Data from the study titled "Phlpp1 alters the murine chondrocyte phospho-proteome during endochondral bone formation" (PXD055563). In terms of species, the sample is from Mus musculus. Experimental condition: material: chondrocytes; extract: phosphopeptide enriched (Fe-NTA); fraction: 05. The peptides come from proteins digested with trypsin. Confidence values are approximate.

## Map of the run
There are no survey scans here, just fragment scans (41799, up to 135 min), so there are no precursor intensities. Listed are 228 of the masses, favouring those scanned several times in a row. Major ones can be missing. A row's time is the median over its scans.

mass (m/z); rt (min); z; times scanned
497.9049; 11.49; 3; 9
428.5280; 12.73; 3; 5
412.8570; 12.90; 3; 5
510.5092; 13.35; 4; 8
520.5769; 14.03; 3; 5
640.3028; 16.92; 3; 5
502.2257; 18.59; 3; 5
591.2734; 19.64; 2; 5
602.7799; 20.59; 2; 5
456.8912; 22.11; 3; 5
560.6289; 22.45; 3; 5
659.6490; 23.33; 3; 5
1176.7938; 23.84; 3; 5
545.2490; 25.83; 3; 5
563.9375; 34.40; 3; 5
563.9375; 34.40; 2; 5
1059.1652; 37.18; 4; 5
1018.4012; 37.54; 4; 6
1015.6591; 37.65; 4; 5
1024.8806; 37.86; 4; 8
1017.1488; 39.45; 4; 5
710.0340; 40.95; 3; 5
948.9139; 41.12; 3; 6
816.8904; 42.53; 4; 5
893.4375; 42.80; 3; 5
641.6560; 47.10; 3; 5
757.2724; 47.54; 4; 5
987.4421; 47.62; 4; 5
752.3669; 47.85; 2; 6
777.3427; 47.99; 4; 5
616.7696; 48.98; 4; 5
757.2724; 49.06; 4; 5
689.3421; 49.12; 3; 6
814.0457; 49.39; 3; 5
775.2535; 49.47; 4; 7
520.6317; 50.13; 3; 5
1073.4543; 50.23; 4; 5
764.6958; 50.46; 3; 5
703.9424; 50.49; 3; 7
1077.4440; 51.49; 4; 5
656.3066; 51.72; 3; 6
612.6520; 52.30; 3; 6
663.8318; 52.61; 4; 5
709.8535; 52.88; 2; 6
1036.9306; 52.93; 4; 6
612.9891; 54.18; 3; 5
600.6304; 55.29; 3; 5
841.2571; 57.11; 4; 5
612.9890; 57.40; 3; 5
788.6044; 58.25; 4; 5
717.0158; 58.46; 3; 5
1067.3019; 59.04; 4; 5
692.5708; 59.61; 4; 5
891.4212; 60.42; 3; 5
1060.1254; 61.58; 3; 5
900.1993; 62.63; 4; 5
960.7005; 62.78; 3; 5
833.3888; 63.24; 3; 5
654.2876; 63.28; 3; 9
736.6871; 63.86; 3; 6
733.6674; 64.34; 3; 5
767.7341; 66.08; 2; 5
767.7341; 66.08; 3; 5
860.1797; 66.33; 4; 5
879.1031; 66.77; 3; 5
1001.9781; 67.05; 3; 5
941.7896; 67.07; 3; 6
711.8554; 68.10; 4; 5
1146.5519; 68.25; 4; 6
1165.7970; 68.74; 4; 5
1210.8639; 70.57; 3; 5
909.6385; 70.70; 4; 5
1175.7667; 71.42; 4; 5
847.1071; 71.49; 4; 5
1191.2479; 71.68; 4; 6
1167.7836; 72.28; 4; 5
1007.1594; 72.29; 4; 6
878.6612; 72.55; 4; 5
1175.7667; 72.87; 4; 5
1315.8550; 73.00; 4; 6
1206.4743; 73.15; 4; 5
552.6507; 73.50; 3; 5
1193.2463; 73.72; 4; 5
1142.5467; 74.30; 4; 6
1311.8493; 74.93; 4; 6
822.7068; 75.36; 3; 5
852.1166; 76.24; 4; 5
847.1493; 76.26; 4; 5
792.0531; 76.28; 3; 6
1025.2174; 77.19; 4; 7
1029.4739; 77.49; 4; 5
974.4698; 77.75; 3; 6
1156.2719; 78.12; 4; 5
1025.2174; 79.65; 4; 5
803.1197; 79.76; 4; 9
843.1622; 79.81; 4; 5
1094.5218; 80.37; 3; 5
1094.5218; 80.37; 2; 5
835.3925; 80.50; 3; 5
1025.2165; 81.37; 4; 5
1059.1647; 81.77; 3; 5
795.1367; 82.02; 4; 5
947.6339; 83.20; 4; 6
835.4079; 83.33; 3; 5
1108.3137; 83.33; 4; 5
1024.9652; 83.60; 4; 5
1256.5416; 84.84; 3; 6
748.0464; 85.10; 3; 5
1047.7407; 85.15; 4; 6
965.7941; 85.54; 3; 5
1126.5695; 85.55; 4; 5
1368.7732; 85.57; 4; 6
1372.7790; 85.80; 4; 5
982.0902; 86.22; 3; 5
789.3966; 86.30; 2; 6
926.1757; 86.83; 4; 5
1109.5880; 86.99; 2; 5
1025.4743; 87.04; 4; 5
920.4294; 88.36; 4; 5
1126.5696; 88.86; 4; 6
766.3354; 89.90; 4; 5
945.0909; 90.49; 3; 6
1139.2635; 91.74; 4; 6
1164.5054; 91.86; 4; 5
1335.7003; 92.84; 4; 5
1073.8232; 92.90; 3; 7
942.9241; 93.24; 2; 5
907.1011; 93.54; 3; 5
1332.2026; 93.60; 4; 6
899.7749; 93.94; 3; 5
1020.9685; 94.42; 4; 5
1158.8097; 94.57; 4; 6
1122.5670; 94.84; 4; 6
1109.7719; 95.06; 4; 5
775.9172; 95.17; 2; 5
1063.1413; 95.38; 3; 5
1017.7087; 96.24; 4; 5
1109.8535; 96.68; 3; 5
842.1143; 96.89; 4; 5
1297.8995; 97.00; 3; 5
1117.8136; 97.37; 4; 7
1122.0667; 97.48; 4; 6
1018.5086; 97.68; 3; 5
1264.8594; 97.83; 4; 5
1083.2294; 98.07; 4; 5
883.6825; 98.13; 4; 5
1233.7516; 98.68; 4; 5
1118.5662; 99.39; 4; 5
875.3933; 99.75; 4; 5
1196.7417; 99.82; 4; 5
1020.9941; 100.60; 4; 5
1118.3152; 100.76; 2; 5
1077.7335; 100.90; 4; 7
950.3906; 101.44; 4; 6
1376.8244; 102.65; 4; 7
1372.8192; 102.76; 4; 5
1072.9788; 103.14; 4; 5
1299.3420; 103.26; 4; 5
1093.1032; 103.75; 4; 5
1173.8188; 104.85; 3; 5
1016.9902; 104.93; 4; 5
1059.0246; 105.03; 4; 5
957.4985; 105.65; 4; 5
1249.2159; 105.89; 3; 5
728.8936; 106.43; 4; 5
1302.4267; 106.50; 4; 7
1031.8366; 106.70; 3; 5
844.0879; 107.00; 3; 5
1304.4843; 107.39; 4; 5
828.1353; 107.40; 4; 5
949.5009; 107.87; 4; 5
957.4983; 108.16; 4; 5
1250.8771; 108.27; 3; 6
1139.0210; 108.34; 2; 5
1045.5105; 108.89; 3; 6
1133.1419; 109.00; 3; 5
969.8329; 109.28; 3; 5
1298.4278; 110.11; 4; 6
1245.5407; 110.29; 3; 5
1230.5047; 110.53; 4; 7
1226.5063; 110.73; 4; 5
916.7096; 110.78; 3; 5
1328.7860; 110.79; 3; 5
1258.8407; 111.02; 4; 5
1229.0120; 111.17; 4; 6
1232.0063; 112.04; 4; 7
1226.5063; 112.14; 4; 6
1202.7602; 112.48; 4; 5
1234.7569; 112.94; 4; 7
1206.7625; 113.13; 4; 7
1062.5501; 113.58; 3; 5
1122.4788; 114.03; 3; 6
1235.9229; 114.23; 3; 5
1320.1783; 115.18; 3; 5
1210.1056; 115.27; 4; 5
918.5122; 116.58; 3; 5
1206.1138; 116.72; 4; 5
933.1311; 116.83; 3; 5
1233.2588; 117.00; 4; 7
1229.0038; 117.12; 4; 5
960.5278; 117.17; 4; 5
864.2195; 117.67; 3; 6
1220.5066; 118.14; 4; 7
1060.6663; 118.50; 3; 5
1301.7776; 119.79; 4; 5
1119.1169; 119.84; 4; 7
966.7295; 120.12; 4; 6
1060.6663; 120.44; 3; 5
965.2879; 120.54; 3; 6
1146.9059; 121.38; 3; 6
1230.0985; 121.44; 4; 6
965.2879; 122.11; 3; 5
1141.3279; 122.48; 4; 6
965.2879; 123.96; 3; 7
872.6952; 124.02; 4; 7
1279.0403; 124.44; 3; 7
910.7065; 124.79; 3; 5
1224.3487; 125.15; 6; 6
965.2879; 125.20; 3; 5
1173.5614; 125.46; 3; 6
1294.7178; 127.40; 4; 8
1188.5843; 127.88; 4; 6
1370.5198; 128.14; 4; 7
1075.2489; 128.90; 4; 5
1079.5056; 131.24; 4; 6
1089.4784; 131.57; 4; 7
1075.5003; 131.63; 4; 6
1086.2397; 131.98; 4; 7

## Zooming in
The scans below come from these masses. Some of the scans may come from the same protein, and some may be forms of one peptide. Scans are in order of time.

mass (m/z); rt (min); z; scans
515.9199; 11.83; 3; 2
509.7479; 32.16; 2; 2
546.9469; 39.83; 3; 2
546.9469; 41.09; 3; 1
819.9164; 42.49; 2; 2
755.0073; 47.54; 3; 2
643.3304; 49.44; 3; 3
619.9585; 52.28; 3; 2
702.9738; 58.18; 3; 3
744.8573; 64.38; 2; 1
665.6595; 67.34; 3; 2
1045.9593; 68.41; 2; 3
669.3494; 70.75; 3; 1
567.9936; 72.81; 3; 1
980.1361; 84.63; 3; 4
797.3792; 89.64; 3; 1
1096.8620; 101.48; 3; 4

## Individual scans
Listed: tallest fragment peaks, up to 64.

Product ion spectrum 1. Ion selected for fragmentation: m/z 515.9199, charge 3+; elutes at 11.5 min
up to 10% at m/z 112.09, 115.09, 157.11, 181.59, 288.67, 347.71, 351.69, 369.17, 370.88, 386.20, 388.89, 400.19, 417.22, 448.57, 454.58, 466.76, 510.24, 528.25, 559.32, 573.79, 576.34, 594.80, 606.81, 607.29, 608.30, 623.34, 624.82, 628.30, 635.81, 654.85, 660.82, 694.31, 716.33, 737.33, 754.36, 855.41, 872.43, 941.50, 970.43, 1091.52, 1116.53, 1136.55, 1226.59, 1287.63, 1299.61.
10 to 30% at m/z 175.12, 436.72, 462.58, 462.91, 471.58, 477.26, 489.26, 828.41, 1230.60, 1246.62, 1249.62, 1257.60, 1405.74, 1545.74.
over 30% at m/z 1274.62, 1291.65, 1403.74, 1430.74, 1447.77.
Candidates, best first:
1. [+304.2071]-RDTS[+79.9663]RENQR	85%
2. [+304.2071]-RDT[+79.9663]SRENQR	5%
Fragment annotation for the leading candidate:
175.12	y1
417.22	y3
351.69	y5²⁺
576.34	b2
288.67	b2²⁺
157.11	y1-H2O
400.19	y3-NH3
528.25	y4-H2O
386.20	y6-H3PO4²⁺
872.43	y7-H3PO4
436.72	y7-H3PO4²⁺
559.32	b2-NH3
510.24	precursor-NH3³⁺
1545.74	precursor
112.09	Imm-R-NH3

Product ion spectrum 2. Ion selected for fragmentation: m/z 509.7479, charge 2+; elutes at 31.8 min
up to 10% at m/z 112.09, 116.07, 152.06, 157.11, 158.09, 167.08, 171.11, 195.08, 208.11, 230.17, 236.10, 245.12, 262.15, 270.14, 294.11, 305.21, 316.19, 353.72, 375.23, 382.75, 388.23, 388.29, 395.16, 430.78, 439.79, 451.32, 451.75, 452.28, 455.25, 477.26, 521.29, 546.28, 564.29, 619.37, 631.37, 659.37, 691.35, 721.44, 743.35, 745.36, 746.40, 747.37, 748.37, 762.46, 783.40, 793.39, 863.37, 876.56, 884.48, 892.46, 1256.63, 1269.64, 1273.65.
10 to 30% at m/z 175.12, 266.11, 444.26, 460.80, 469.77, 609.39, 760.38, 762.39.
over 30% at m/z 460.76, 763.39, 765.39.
Candidates, best first: not identified

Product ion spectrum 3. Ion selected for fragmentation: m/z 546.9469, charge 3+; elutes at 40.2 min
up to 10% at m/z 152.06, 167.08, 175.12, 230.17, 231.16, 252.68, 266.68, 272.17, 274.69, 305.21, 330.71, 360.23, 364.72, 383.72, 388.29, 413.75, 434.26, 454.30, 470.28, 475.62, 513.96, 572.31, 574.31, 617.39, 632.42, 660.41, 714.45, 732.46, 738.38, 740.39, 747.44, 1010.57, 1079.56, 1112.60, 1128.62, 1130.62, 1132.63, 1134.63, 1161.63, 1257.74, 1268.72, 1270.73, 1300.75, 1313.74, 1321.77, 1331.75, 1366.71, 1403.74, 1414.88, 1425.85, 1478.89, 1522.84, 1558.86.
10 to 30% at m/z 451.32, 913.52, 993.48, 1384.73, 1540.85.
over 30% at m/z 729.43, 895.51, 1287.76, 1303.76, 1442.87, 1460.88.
Candidates, best first:
1. [+304.2071]-RAQS[+79.9663]PS[+79.9663]PK[+304.2071]	99%
Fragment annotation:
451.32	y1
274.69	y2²⁺
231.16	b1²⁺
266.68	b2²⁺
660.41	b3
330.71	b3²⁺
617.39	y3-H3PO4
714.45	y4-H3PO4
729.43	b4-H3PO4
413.75	b5-H3PO4²⁺
993.48	b6-H3PO4
632.42	a3
305.21	cleaved tag

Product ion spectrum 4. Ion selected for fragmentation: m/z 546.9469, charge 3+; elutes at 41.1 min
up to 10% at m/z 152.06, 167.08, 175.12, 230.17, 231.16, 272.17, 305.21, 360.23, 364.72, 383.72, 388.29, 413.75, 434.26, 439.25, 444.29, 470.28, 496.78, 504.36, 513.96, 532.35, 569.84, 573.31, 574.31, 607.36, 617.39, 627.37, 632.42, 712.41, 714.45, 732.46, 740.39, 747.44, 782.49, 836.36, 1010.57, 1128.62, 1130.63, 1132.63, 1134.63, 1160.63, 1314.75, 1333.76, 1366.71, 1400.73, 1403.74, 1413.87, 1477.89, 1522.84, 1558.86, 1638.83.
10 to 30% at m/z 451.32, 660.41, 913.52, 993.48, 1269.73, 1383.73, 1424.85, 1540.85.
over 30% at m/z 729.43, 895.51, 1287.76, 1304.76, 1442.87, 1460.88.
Same precursor as scan 3. Shared peaks include that scan's b1²⁺, b3 and y1.
Candidates, best first:
1. [+304.2071]-RAQS[+79.9663]PS[+79.9663]PK[+304.2071]	99%
Fragment annotation:
451.32	y1
231.16	b1²⁺
532.35	b2
660.41	b3
617.39	y3-H3PO4
714.45	y4-H3PO4
729.43	b4-H3PO4
413.75	b5-H3PO4²⁺
993.48	b6-H3PO4
504.36	a2
632.42	a3
1638.83	precursor
305.21	cleaved tag

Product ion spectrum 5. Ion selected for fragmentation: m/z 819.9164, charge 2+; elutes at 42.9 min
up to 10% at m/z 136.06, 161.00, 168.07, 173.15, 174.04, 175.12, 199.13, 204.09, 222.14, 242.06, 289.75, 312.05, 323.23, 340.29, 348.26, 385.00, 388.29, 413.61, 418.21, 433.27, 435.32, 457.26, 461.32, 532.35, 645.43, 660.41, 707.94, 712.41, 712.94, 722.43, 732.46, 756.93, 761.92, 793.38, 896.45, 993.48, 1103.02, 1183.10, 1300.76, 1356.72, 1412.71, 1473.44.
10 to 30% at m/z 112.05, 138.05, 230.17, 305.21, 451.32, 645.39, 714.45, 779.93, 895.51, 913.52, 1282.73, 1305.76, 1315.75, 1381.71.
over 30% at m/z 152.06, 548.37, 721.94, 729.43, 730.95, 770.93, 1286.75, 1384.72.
Same neutral mass as scan 4, in a different charge state, but 2 min later. The peaks in common include that scan's b2, b3 and y1.
Candidates, best first:
1. [+304.2071]-RAQS[+79.9663]PS[+79.9663]PK[+304.2071]	99%
Fragment annotation:
451.32	y1
548.37	y2
461.32	b1
532.35	b2
660.41	b3
714.45	y4-H3PO4
729.43	b4-H3PO4
993.48	b6-H3PO4
770.93	precursor-H3PO4²⁺
305.21	cleaved tag

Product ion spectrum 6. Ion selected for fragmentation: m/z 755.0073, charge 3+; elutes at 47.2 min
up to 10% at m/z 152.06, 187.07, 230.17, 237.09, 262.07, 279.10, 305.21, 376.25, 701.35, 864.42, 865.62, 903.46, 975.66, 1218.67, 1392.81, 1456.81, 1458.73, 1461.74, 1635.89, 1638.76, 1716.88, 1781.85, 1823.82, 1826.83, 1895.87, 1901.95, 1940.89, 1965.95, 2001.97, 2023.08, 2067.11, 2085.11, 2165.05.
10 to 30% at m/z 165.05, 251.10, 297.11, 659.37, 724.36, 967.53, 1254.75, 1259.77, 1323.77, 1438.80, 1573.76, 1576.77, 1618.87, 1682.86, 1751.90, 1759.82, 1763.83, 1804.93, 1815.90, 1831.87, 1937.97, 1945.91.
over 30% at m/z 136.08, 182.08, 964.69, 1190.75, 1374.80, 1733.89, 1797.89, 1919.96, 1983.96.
Candidates, best first:
1. [+304.2071]-RK[+304.2071]VM[+15.9949]DS[+79.9663]DEDDADY	99%
Fragment annotation:
182.08	y1
297.11	y2
1254.75	b5
1895.87	b10
279.10	y2-H2O
975.66	b3-NH3
1190.75	b5-CH4SO
1323.77	b6-H3PO4
1438.80	b7-H3PO4
1682.86	b9-H3PO4
1763.83	b9-NH3
1797.89	b10-H3PO4
1831.87	b10-CH4SO
1983.96	b12-H3PO4
865.62	a2
964.69	a3
136.08	Imm-Y
305.21	cleaved tag

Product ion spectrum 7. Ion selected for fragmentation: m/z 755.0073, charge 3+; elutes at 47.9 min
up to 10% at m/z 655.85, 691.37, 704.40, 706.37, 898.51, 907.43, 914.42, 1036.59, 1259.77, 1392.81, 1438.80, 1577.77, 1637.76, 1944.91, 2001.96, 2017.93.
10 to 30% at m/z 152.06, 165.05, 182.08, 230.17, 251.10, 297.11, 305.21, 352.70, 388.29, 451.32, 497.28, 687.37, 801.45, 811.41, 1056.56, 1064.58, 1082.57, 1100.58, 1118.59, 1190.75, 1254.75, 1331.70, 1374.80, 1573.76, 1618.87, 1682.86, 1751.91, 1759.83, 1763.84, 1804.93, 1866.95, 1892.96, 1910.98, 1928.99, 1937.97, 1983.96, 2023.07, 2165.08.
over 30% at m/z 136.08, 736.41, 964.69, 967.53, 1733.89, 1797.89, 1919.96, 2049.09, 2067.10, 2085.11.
Same precursor as scan 6. Shared peaks include that scan's b5, y1 and y2.
Candidates, best first:
1. [+304.2071]-RK[+304.2071]VM[+15.9949]DS[+79.9663]DEDDADY	99%
Fragment annotation:
182.08	y1
297.11	y2
1254.75	b5
1190.75	b5-CH4SO
1438.80	b7-H3PO4
1682.86	b9-H3PO4
1763.84	b9-NH3
1797.89	b10-H3PO4
1983.96	b12-H3PO4
2017.93	b12-CH4SO
964.69	a3
136.08	Imm-Y
305.21	cleaved tag

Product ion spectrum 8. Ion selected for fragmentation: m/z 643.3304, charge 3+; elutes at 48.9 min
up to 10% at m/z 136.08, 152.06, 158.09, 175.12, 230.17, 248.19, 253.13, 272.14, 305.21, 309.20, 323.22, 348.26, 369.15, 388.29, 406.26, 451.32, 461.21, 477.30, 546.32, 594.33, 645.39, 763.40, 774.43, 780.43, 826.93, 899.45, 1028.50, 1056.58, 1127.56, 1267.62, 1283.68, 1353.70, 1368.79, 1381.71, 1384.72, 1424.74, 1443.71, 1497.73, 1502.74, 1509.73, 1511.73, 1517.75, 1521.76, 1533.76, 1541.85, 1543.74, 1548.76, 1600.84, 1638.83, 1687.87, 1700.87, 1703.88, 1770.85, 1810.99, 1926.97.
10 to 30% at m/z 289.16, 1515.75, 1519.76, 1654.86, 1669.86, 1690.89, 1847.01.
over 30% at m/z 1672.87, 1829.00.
Candidates, best first:
1. [+304.2071]-TAS[+79.9663]VEYK[+304.2071]GDGGR	99%
Fragment annotation:
175.12	y1
289.16	y3
461.21	y5
1056.58	y7
406.26	b1
477.30	b2
158.09	y1-NH3
272.14	y3-NH3
1353.70	y10-H3PO4
1424.74	y11-H3PO4
546.32	b3-H3PO4
645.39	b4-H3PO4
774.43	b5-H3PO4
1541.85	b9-H3PO4
136.08	Imm-Y
305.21	cleaved tag

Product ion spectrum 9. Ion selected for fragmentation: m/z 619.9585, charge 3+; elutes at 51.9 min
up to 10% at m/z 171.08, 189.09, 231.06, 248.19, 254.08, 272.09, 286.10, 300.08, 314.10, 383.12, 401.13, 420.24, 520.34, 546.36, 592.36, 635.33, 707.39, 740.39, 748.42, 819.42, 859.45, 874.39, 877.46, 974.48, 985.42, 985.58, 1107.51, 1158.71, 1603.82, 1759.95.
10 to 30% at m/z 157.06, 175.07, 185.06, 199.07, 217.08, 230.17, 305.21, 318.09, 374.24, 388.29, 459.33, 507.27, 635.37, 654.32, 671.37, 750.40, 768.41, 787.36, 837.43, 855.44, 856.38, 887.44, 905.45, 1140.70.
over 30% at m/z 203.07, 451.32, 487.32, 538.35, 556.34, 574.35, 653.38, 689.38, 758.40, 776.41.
Candidates, best first:
1. [+304.2071]-S[+79.9663]LSDSESDDSK[+304.2071]	99%
Fragment annotation:
451.32	y1
538.35	y2
653.38	y3
768.41	y4
855.44	y5
787.36	b4
874.39	b5
520.34	y2-H2O
635.37	y3-H2O
750.40	y4-H2O
837.43	y5-H2O
487.32	b2-H3PO4
574.35	b3-H3PO4
654.32	b3-H2O
689.38	b4-H3PO4
776.41	b5-H3PO4
856.38	b5-H2O
905.45	b6-H3PO4
985.42	b6-H2O
1107.51	b8-H3PO4
175.07	internal SD-CO
185.06	internal SD-H2O
189.09	internal SE-CO
199.07	internal SE-H2O
203.07	internal SD
217.08	internal SE
231.06	internal DD
300.08	internal SDD-H2O
318.09	internal SDD
305.21	cleaved tag

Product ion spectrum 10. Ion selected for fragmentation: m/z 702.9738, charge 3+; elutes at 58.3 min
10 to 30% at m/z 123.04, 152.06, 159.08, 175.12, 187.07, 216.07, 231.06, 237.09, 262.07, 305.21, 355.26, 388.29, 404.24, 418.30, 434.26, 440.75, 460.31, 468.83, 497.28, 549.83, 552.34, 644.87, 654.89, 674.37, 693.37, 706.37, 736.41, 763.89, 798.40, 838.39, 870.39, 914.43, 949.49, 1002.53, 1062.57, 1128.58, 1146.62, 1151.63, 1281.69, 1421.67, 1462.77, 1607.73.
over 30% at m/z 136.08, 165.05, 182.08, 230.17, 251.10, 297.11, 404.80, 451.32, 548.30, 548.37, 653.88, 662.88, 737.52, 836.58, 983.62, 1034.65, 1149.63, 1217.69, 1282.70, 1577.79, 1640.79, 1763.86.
Candidates, best first:
1. [+304.2071]-K[+304.2071]VM[+15.9949]DS[+79.9663]DEDDADY	99%
Fragment annotation:
182.08	y1
297.11	y2
737.52	b1
836.58	b2
983.62	b3
549.83	b4²⁺
870.39	b9²⁺
1034.65	b4-CH4SO
1282.70	b6-H3PO4
706.37	b7-H3PO4²⁺
763.89	b8-H3PO4²⁺
914.43	b11-H3PO4²⁺
136.08	Imm-Y
305.21	cleaved tag

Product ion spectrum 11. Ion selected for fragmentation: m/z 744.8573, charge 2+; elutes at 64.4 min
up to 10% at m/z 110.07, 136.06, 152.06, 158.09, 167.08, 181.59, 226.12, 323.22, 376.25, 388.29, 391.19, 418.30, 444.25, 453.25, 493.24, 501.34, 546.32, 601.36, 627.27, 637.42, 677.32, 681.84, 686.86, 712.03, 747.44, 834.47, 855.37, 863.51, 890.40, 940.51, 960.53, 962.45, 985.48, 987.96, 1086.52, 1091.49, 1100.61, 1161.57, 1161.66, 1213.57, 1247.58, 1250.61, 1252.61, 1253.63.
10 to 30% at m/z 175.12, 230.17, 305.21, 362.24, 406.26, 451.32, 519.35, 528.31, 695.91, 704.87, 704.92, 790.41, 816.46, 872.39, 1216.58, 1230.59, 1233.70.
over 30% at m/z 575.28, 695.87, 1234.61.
Candidates, best first:
1. [+304.2071]-TLPMS[+79.9663]PSSER	98%
Fragment annotation:
175.12	y1
391.19	y3
575.28	y5
406.26	b1
519.35	b2
747.44	b4
158.09	y1-NH3
872.39	y8-H3PO4
985.48	y9-H3PO4
493.24	y9-H3PO4²⁺
501.34	b2-H2O
816.46	b5-H3PO4
695.87	precursor-H3PO4²⁺
305.21	cleaved tag

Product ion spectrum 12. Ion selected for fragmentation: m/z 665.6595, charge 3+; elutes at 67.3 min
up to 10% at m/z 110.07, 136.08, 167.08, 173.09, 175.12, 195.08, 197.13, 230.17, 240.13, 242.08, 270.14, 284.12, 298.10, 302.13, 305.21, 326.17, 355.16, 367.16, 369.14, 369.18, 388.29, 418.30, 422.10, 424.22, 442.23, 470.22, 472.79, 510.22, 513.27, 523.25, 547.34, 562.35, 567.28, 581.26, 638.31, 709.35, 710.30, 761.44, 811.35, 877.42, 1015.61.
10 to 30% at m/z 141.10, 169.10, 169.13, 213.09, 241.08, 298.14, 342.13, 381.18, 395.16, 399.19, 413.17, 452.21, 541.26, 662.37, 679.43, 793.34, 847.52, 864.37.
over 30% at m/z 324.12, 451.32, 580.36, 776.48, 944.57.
Candidates, best first:
1. [+42.0106]-S[+79.9663]ETAPAETAAPAPVEK[+304.2071]	90%
2. [+42.0106]-SET[+79.9663]APAETAAPAPVEK[+304.2071]	5%
Fragment annotation for the leading candidate:
451.32	y1
580.36	y2
679.43	y3
776.48	y4
847.52	y5
944.57	y6
472.79	y6²⁺
1015.61	y7
562.35	y2-H2O
241.08	b2-H3PO4
342.13	b3-H3PO4
422.10	b3-H2O
413.17	b4-H3PO4
510.22	b5-H3PO4
581.26	b6-H3PO4
710.30	b7-H3PO4
811.35	b8-H3PO4
141.10	internal AP-CO
169.10	internal AP
169.13	internal PV-CO
173.09	internal TA
197.13	internal PV
240.13	internal APA
270.14	internal TAP
284.12	internal ETA-H2O
298.14	internal PAE
302.13	internal ETA
326.17	internal PVE
369.18	internal APAE
399.19	internal ETAP
470.22	internal PAETA
541.26	internal PAETAA
305.21	cleaved tag

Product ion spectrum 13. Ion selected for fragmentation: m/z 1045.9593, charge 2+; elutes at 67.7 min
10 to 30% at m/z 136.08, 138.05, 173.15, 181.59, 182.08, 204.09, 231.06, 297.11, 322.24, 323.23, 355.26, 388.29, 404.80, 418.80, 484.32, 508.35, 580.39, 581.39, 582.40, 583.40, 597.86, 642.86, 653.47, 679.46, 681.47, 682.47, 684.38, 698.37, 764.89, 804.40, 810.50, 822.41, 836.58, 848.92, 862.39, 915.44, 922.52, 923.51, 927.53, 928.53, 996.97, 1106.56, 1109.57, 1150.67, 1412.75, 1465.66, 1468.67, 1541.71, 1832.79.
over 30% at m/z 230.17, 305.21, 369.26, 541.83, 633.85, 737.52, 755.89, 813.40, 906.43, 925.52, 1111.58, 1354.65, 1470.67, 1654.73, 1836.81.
Compared with scan 10, this peptide measures about 16.00 Da lighter. Shared peaks include scan 10's b1, b2, y1 and y2. Shifted by that mass, divided by the ion's charge: scan 10's b9²⁺ to 862.39.
Candidates, best first:
1. [+304.2071]-K[+304.2071]VMDS[+79.9663]DEDDADY	99%
Fragment annotation:
182.08	y1
297.11	y2
737.52	b1
836.58	b2
862.39	b9²⁺
633.85	b6-H3PO4²⁺
698.37	b7-H3PO4²⁺
755.89	b8-H3PO4²⁺
813.40	b9-H3PO4²⁺
848.92	b10-H3PO4²⁺
906.43	b11-H3PO4²⁺
996.97	precursor-H3PO4²⁺
136.08	Imm-Y
305.21	cleaved tag

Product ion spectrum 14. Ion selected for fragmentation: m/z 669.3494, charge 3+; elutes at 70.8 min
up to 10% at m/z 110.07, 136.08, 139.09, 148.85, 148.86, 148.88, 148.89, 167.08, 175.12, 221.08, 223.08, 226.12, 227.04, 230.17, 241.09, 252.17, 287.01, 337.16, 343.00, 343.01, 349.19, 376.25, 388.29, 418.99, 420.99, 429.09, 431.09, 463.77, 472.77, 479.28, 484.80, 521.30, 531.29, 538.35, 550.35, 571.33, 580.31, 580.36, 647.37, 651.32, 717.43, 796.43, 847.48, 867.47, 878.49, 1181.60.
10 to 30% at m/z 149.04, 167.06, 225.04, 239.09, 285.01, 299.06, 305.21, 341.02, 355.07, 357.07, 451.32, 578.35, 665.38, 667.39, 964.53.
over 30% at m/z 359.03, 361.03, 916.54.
Candidates, best first:
1. [+304.2071]-SSVSIS[+79.9663]PPAESEK[+304.2071]	99%
Fragment annotation:
451.32	y1
580.36	y2
667.39	y3
796.43	y4
867.47	y5
964.53	y6
531.29	y7²⁺
479.28	b2
578.35	b3
665.38	b4
647.37	b4-H2O
847.48	b6-H3PO4
550.35	a3
305.21	cleaved tag

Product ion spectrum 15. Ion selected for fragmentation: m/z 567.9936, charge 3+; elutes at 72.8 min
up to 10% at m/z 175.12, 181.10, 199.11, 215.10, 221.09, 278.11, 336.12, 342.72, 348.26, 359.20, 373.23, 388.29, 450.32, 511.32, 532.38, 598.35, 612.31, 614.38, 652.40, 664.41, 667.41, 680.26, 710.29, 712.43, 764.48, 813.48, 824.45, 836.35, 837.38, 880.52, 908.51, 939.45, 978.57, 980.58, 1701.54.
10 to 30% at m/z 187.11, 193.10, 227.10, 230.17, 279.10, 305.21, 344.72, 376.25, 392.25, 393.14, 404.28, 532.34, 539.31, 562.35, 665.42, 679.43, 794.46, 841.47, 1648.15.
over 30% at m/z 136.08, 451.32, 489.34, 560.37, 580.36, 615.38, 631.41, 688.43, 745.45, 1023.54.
Candidates, best first:
1. [+304.2071]-ALAAGGYDVEK[+304.2071]	99%
Fragment annotation:
451.32	y1
580.36	y2
679.43	y3
794.46	y4
376.25	b1
489.34	b2
560.37	b3
631.41	b4
688.43	b5
745.45	b6
908.51	b7
1023.54	b8
562.35	y2-H2O
348.26	a1
532.38	a3
880.52	a7
187.11	internal DV-CO
193.10	internal GY-CO
215.10	internal DV
221.09	internal GY
278.11	internal GGY
279.10	internal YD
336.12	internal GYD
393.14	internal GGYD
136.08	Imm-Y
305.21	cleaved tag

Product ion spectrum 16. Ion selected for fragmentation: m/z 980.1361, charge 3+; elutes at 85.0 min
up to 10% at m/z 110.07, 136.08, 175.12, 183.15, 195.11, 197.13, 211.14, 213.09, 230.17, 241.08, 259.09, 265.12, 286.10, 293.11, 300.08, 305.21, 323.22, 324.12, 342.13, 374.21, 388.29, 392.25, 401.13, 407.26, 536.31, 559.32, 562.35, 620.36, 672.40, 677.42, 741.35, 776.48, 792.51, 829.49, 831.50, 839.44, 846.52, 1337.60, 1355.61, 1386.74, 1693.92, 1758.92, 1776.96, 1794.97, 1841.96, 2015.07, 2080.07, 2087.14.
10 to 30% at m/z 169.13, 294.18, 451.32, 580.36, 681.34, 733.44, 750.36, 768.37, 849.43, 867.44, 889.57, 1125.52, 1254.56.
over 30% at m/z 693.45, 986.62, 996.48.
Candidates, best first:
1. [+304.2071]-SSSDSVEEETVDSDT[+79.9663]PPVLEK[+304.2071]	50%
2. [+304.2071]-SSSDSVEEETVDS[+79.9663]DTPPVLEK[+304.2071]	50%
Fragment annotation for the leading candidate:
451.32	y1
580.36	y2
693.45	y3
792.51	y4
889.57	y5
986.62	y6
392.25	b1
681.34	b4
768.37	b5
867.44	b6
996.48	b7
1125.52	b8
1254.56	b9
1355.61	b10
562.35	y2-H2O
1386.74	y10-H3PO4
750.36	b5-H2O
849.43	b6-H2O
1337.60	b10-H2O
839.44	a6
169.13	internal PV-CO
195.11	internal PP
197.13	internal PV
241.08	internal EE-H2O
259.09	internal EE
294.18	internal PPV
407.26	internal PPVL
536.31	internal PPVLE
305.21	cleaved tag

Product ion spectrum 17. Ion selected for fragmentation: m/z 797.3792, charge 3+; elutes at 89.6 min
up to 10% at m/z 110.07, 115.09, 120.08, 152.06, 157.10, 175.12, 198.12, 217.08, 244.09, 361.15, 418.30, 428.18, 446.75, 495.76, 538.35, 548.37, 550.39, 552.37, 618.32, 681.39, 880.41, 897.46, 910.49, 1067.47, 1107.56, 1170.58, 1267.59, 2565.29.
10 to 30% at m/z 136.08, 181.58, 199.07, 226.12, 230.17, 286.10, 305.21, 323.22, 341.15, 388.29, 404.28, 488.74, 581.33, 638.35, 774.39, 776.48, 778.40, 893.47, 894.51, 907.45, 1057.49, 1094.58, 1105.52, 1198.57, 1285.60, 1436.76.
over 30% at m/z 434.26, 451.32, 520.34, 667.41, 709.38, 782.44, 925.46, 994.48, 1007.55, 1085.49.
Candidates, best first:
1. [+304.2071]-EFGASEC[+57.0215]ISPQDFS[+79.9663]K[+304.2071]	99%
Fragment annotation:
451.32	y1
618.32	y2
880.41	y4
1105.52	y6
434.26	b1
581.33	b2
638.35	b3
709.38	b4
925.46	b6
1085.49	b7
1198.57	b8
1285.60	b9
520.34	y2-H3PO4
667.41	y3-H3PO4
782.44	y4-H3PO4
910.49	y5-H3PO4
1007.55	y6-H3PO4
1094.58	y7-H3PO4
778.40	b5-H2O
907.45	b6-H2O
1067.47	b7-H2O
1267.59	b9-H2O
681.39	a4
897.46	a6
1057.49	a7
1170.58	a8
198.12	internal PQ-CO
199.07	internal SE-H2O
217.08	internal SE
226.12	internal PQ
244.09	internal QD
341.15	internal PQD
361.15	internal C[+57.0215]IS
428.18	internal SPQD
120.08	Imm-F
305.21	cleaved tag

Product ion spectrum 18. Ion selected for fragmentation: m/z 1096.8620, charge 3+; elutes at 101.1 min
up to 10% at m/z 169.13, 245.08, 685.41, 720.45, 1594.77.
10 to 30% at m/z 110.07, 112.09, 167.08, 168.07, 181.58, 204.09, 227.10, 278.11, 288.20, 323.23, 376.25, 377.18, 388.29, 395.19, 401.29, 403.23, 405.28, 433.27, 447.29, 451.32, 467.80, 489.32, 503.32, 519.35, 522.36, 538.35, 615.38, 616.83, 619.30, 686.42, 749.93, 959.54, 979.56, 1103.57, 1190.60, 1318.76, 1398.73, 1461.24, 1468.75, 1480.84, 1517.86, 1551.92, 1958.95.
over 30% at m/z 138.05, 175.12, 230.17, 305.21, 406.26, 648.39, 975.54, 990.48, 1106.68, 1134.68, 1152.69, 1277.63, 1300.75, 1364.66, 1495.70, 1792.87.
Candidates, best first:
1. [+304.2071]-QK[+304.2071]S[+79.9663]AEPS[+79.9663]PTVMSSSLGSNLSELDR	90%
2. [+304.2071]-QK[+304.2071]S[+79.9663]AEPSPT[+79.9663]VMSSSLGSNLSELDR	5%
Fragment annotation for the leading candidate:
175.12	y1
403.23	y3
619.30	y5
990.48	y9
1103.57	y10
1190.60	y11
1277.63	y12
1364.66	y13
1495.70	y14
1594.77	y15
1792.87	y17
433.27	b1
616.83	b5²⁺
1958.95	y19-H3PO4
467.80	b3-H3PO4²⁺
503.32	b4-H3PO4²⁺
1134.68	b5-H3PO4
1398.73	b7-H3PO4
405.28	a1
227.10	internal EP
112.09	Imm-R-NH3
305.21	cleaved tag

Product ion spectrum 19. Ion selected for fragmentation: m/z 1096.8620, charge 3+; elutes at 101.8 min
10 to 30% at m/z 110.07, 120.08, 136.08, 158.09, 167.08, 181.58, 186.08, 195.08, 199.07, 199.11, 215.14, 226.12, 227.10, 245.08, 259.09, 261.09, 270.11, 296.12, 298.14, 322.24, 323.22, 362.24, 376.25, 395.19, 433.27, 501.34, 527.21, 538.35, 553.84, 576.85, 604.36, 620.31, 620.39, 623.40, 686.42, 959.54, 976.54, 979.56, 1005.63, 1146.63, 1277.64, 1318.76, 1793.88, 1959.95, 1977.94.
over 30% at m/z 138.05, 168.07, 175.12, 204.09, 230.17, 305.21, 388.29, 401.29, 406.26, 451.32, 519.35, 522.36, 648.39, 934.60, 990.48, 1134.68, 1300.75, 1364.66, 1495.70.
Candidates, best first:
1. [+304.2071]-QK[+304.2071]S[+79.9663]AEPSPT[+79.9663]VMSSSLGSNLSELDR	35%
2. [+304.2071]-QK[+304.2071]S[+79.9663]AEPS[+79.9663]PTVMSSSLGSNLSELDR	30%
3. [+304.2071]-QK[+304.2071]SAEPS[+79.9663]PT[+79.9663]VMSSSLGSNLSELDR	25%
Fragment annotation for the leading candidate:
175.12	y1
990.48	y9
1277.64	y12
1364.66	y13
1495.70	y14
433.27	b1
1793.88	b10
158.09	y1-NH3
934.60	b3-H3PO4
1005.63	b4-H3PO4
1134.68	b5-H3PO4
1318.76	b7-H3PO4
298.14	internal AEP
305.21	cleaved tag

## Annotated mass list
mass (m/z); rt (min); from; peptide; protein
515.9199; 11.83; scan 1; [+304.2071]-RDTS[+79.9663]RENQR (site uncertain); Scaf11
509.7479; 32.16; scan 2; unlabelled; -
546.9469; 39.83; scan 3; [+304.2071]-RAQS[+79.9663]PS[+79.9663]PK[+304.2071]; Scaf11
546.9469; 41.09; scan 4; [+304.2071]-RAQS[+79.9663]PS[+79.9663]PK[+304.2071]; Scaf11
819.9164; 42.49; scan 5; [+304.2071]-RAQS[+79.9663]PS[+79.9663]PK[+304.2071]; Scaf11
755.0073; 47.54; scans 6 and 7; [+304.2071]-RK[+304.2071]VM[+15.9949]DS[+79.9663]DEDDADY; Pdcd5
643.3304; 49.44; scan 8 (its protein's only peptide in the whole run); [+304.2071]-TAS[+79.9663]VEYK[+304.2071]GDGGR; Smpd3 (rests on one peptide)
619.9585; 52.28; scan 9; [+304.2071]-S[+79.9663]LSDSESDDSK[+304.2071]; Cbx3
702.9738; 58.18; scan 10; [+304.2071]-K[+304.2071]VM[+15.9949]DS[+79.9663]DEDDADY; Pdcd5
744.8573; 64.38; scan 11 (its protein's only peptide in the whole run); [+304.2071]-TLPMS[+79.9663]PSSER; Zbtb5 (rests on one peptide)
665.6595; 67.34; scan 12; [+42.0106]-S[+79.9663]ETAPAETAAPAPVEK[+304.2071] (site uncertain); H1-5
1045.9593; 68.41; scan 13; [+304.2071]-K[+304.2071]VMDS[+79.9663]DEDDADY; Pdcd5
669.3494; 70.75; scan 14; [+304.2071]-SSVSIS[+79.9663]PPAESEK[+304.2071]; Scaf11
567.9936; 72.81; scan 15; [+304.2071]-ALAAGGYDVEK[+304.2071]; H1-5
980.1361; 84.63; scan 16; [+304.2071]-SSSDSVEEETVDSDT[+79.9663]PPVLEK[+304.2071] (site uncertain); Scaf11
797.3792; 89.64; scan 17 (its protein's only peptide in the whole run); [+304.2071]-EFGASEC[+57.0215]ISPQDFS[+79.9663]K[+304.2071]; Adh5 (rests on one peptide)
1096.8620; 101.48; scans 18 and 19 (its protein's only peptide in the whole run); [+304.2071]-QK[+304.2071]S[+79.9663]AEPS[+79.9663]PTVMSSSLGSNLSELDR (site uncertain); Pxn (rests on one peptide)

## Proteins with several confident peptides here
- Scans 1, 3, 4, 5, 14 and 16: 4 peptides of MKIAA3013 protein (Scaf11, Q6ZPE9). These scans cover residues 379-391, 425-445, 865-872 and 935-943 of its 1461 residues.
- Scans 6, 7, 10 and 13: 2 peptides of Programmed cell death protein 5 (Pdcd5, P56812). These scans cover residues 114-126 of its 126 residues.
- Scans 12 and 15: 2 peptides of Histone H1.5 (H1-5, P43276). These scans cover residues 2-17 and 65-75 of its 223 residues.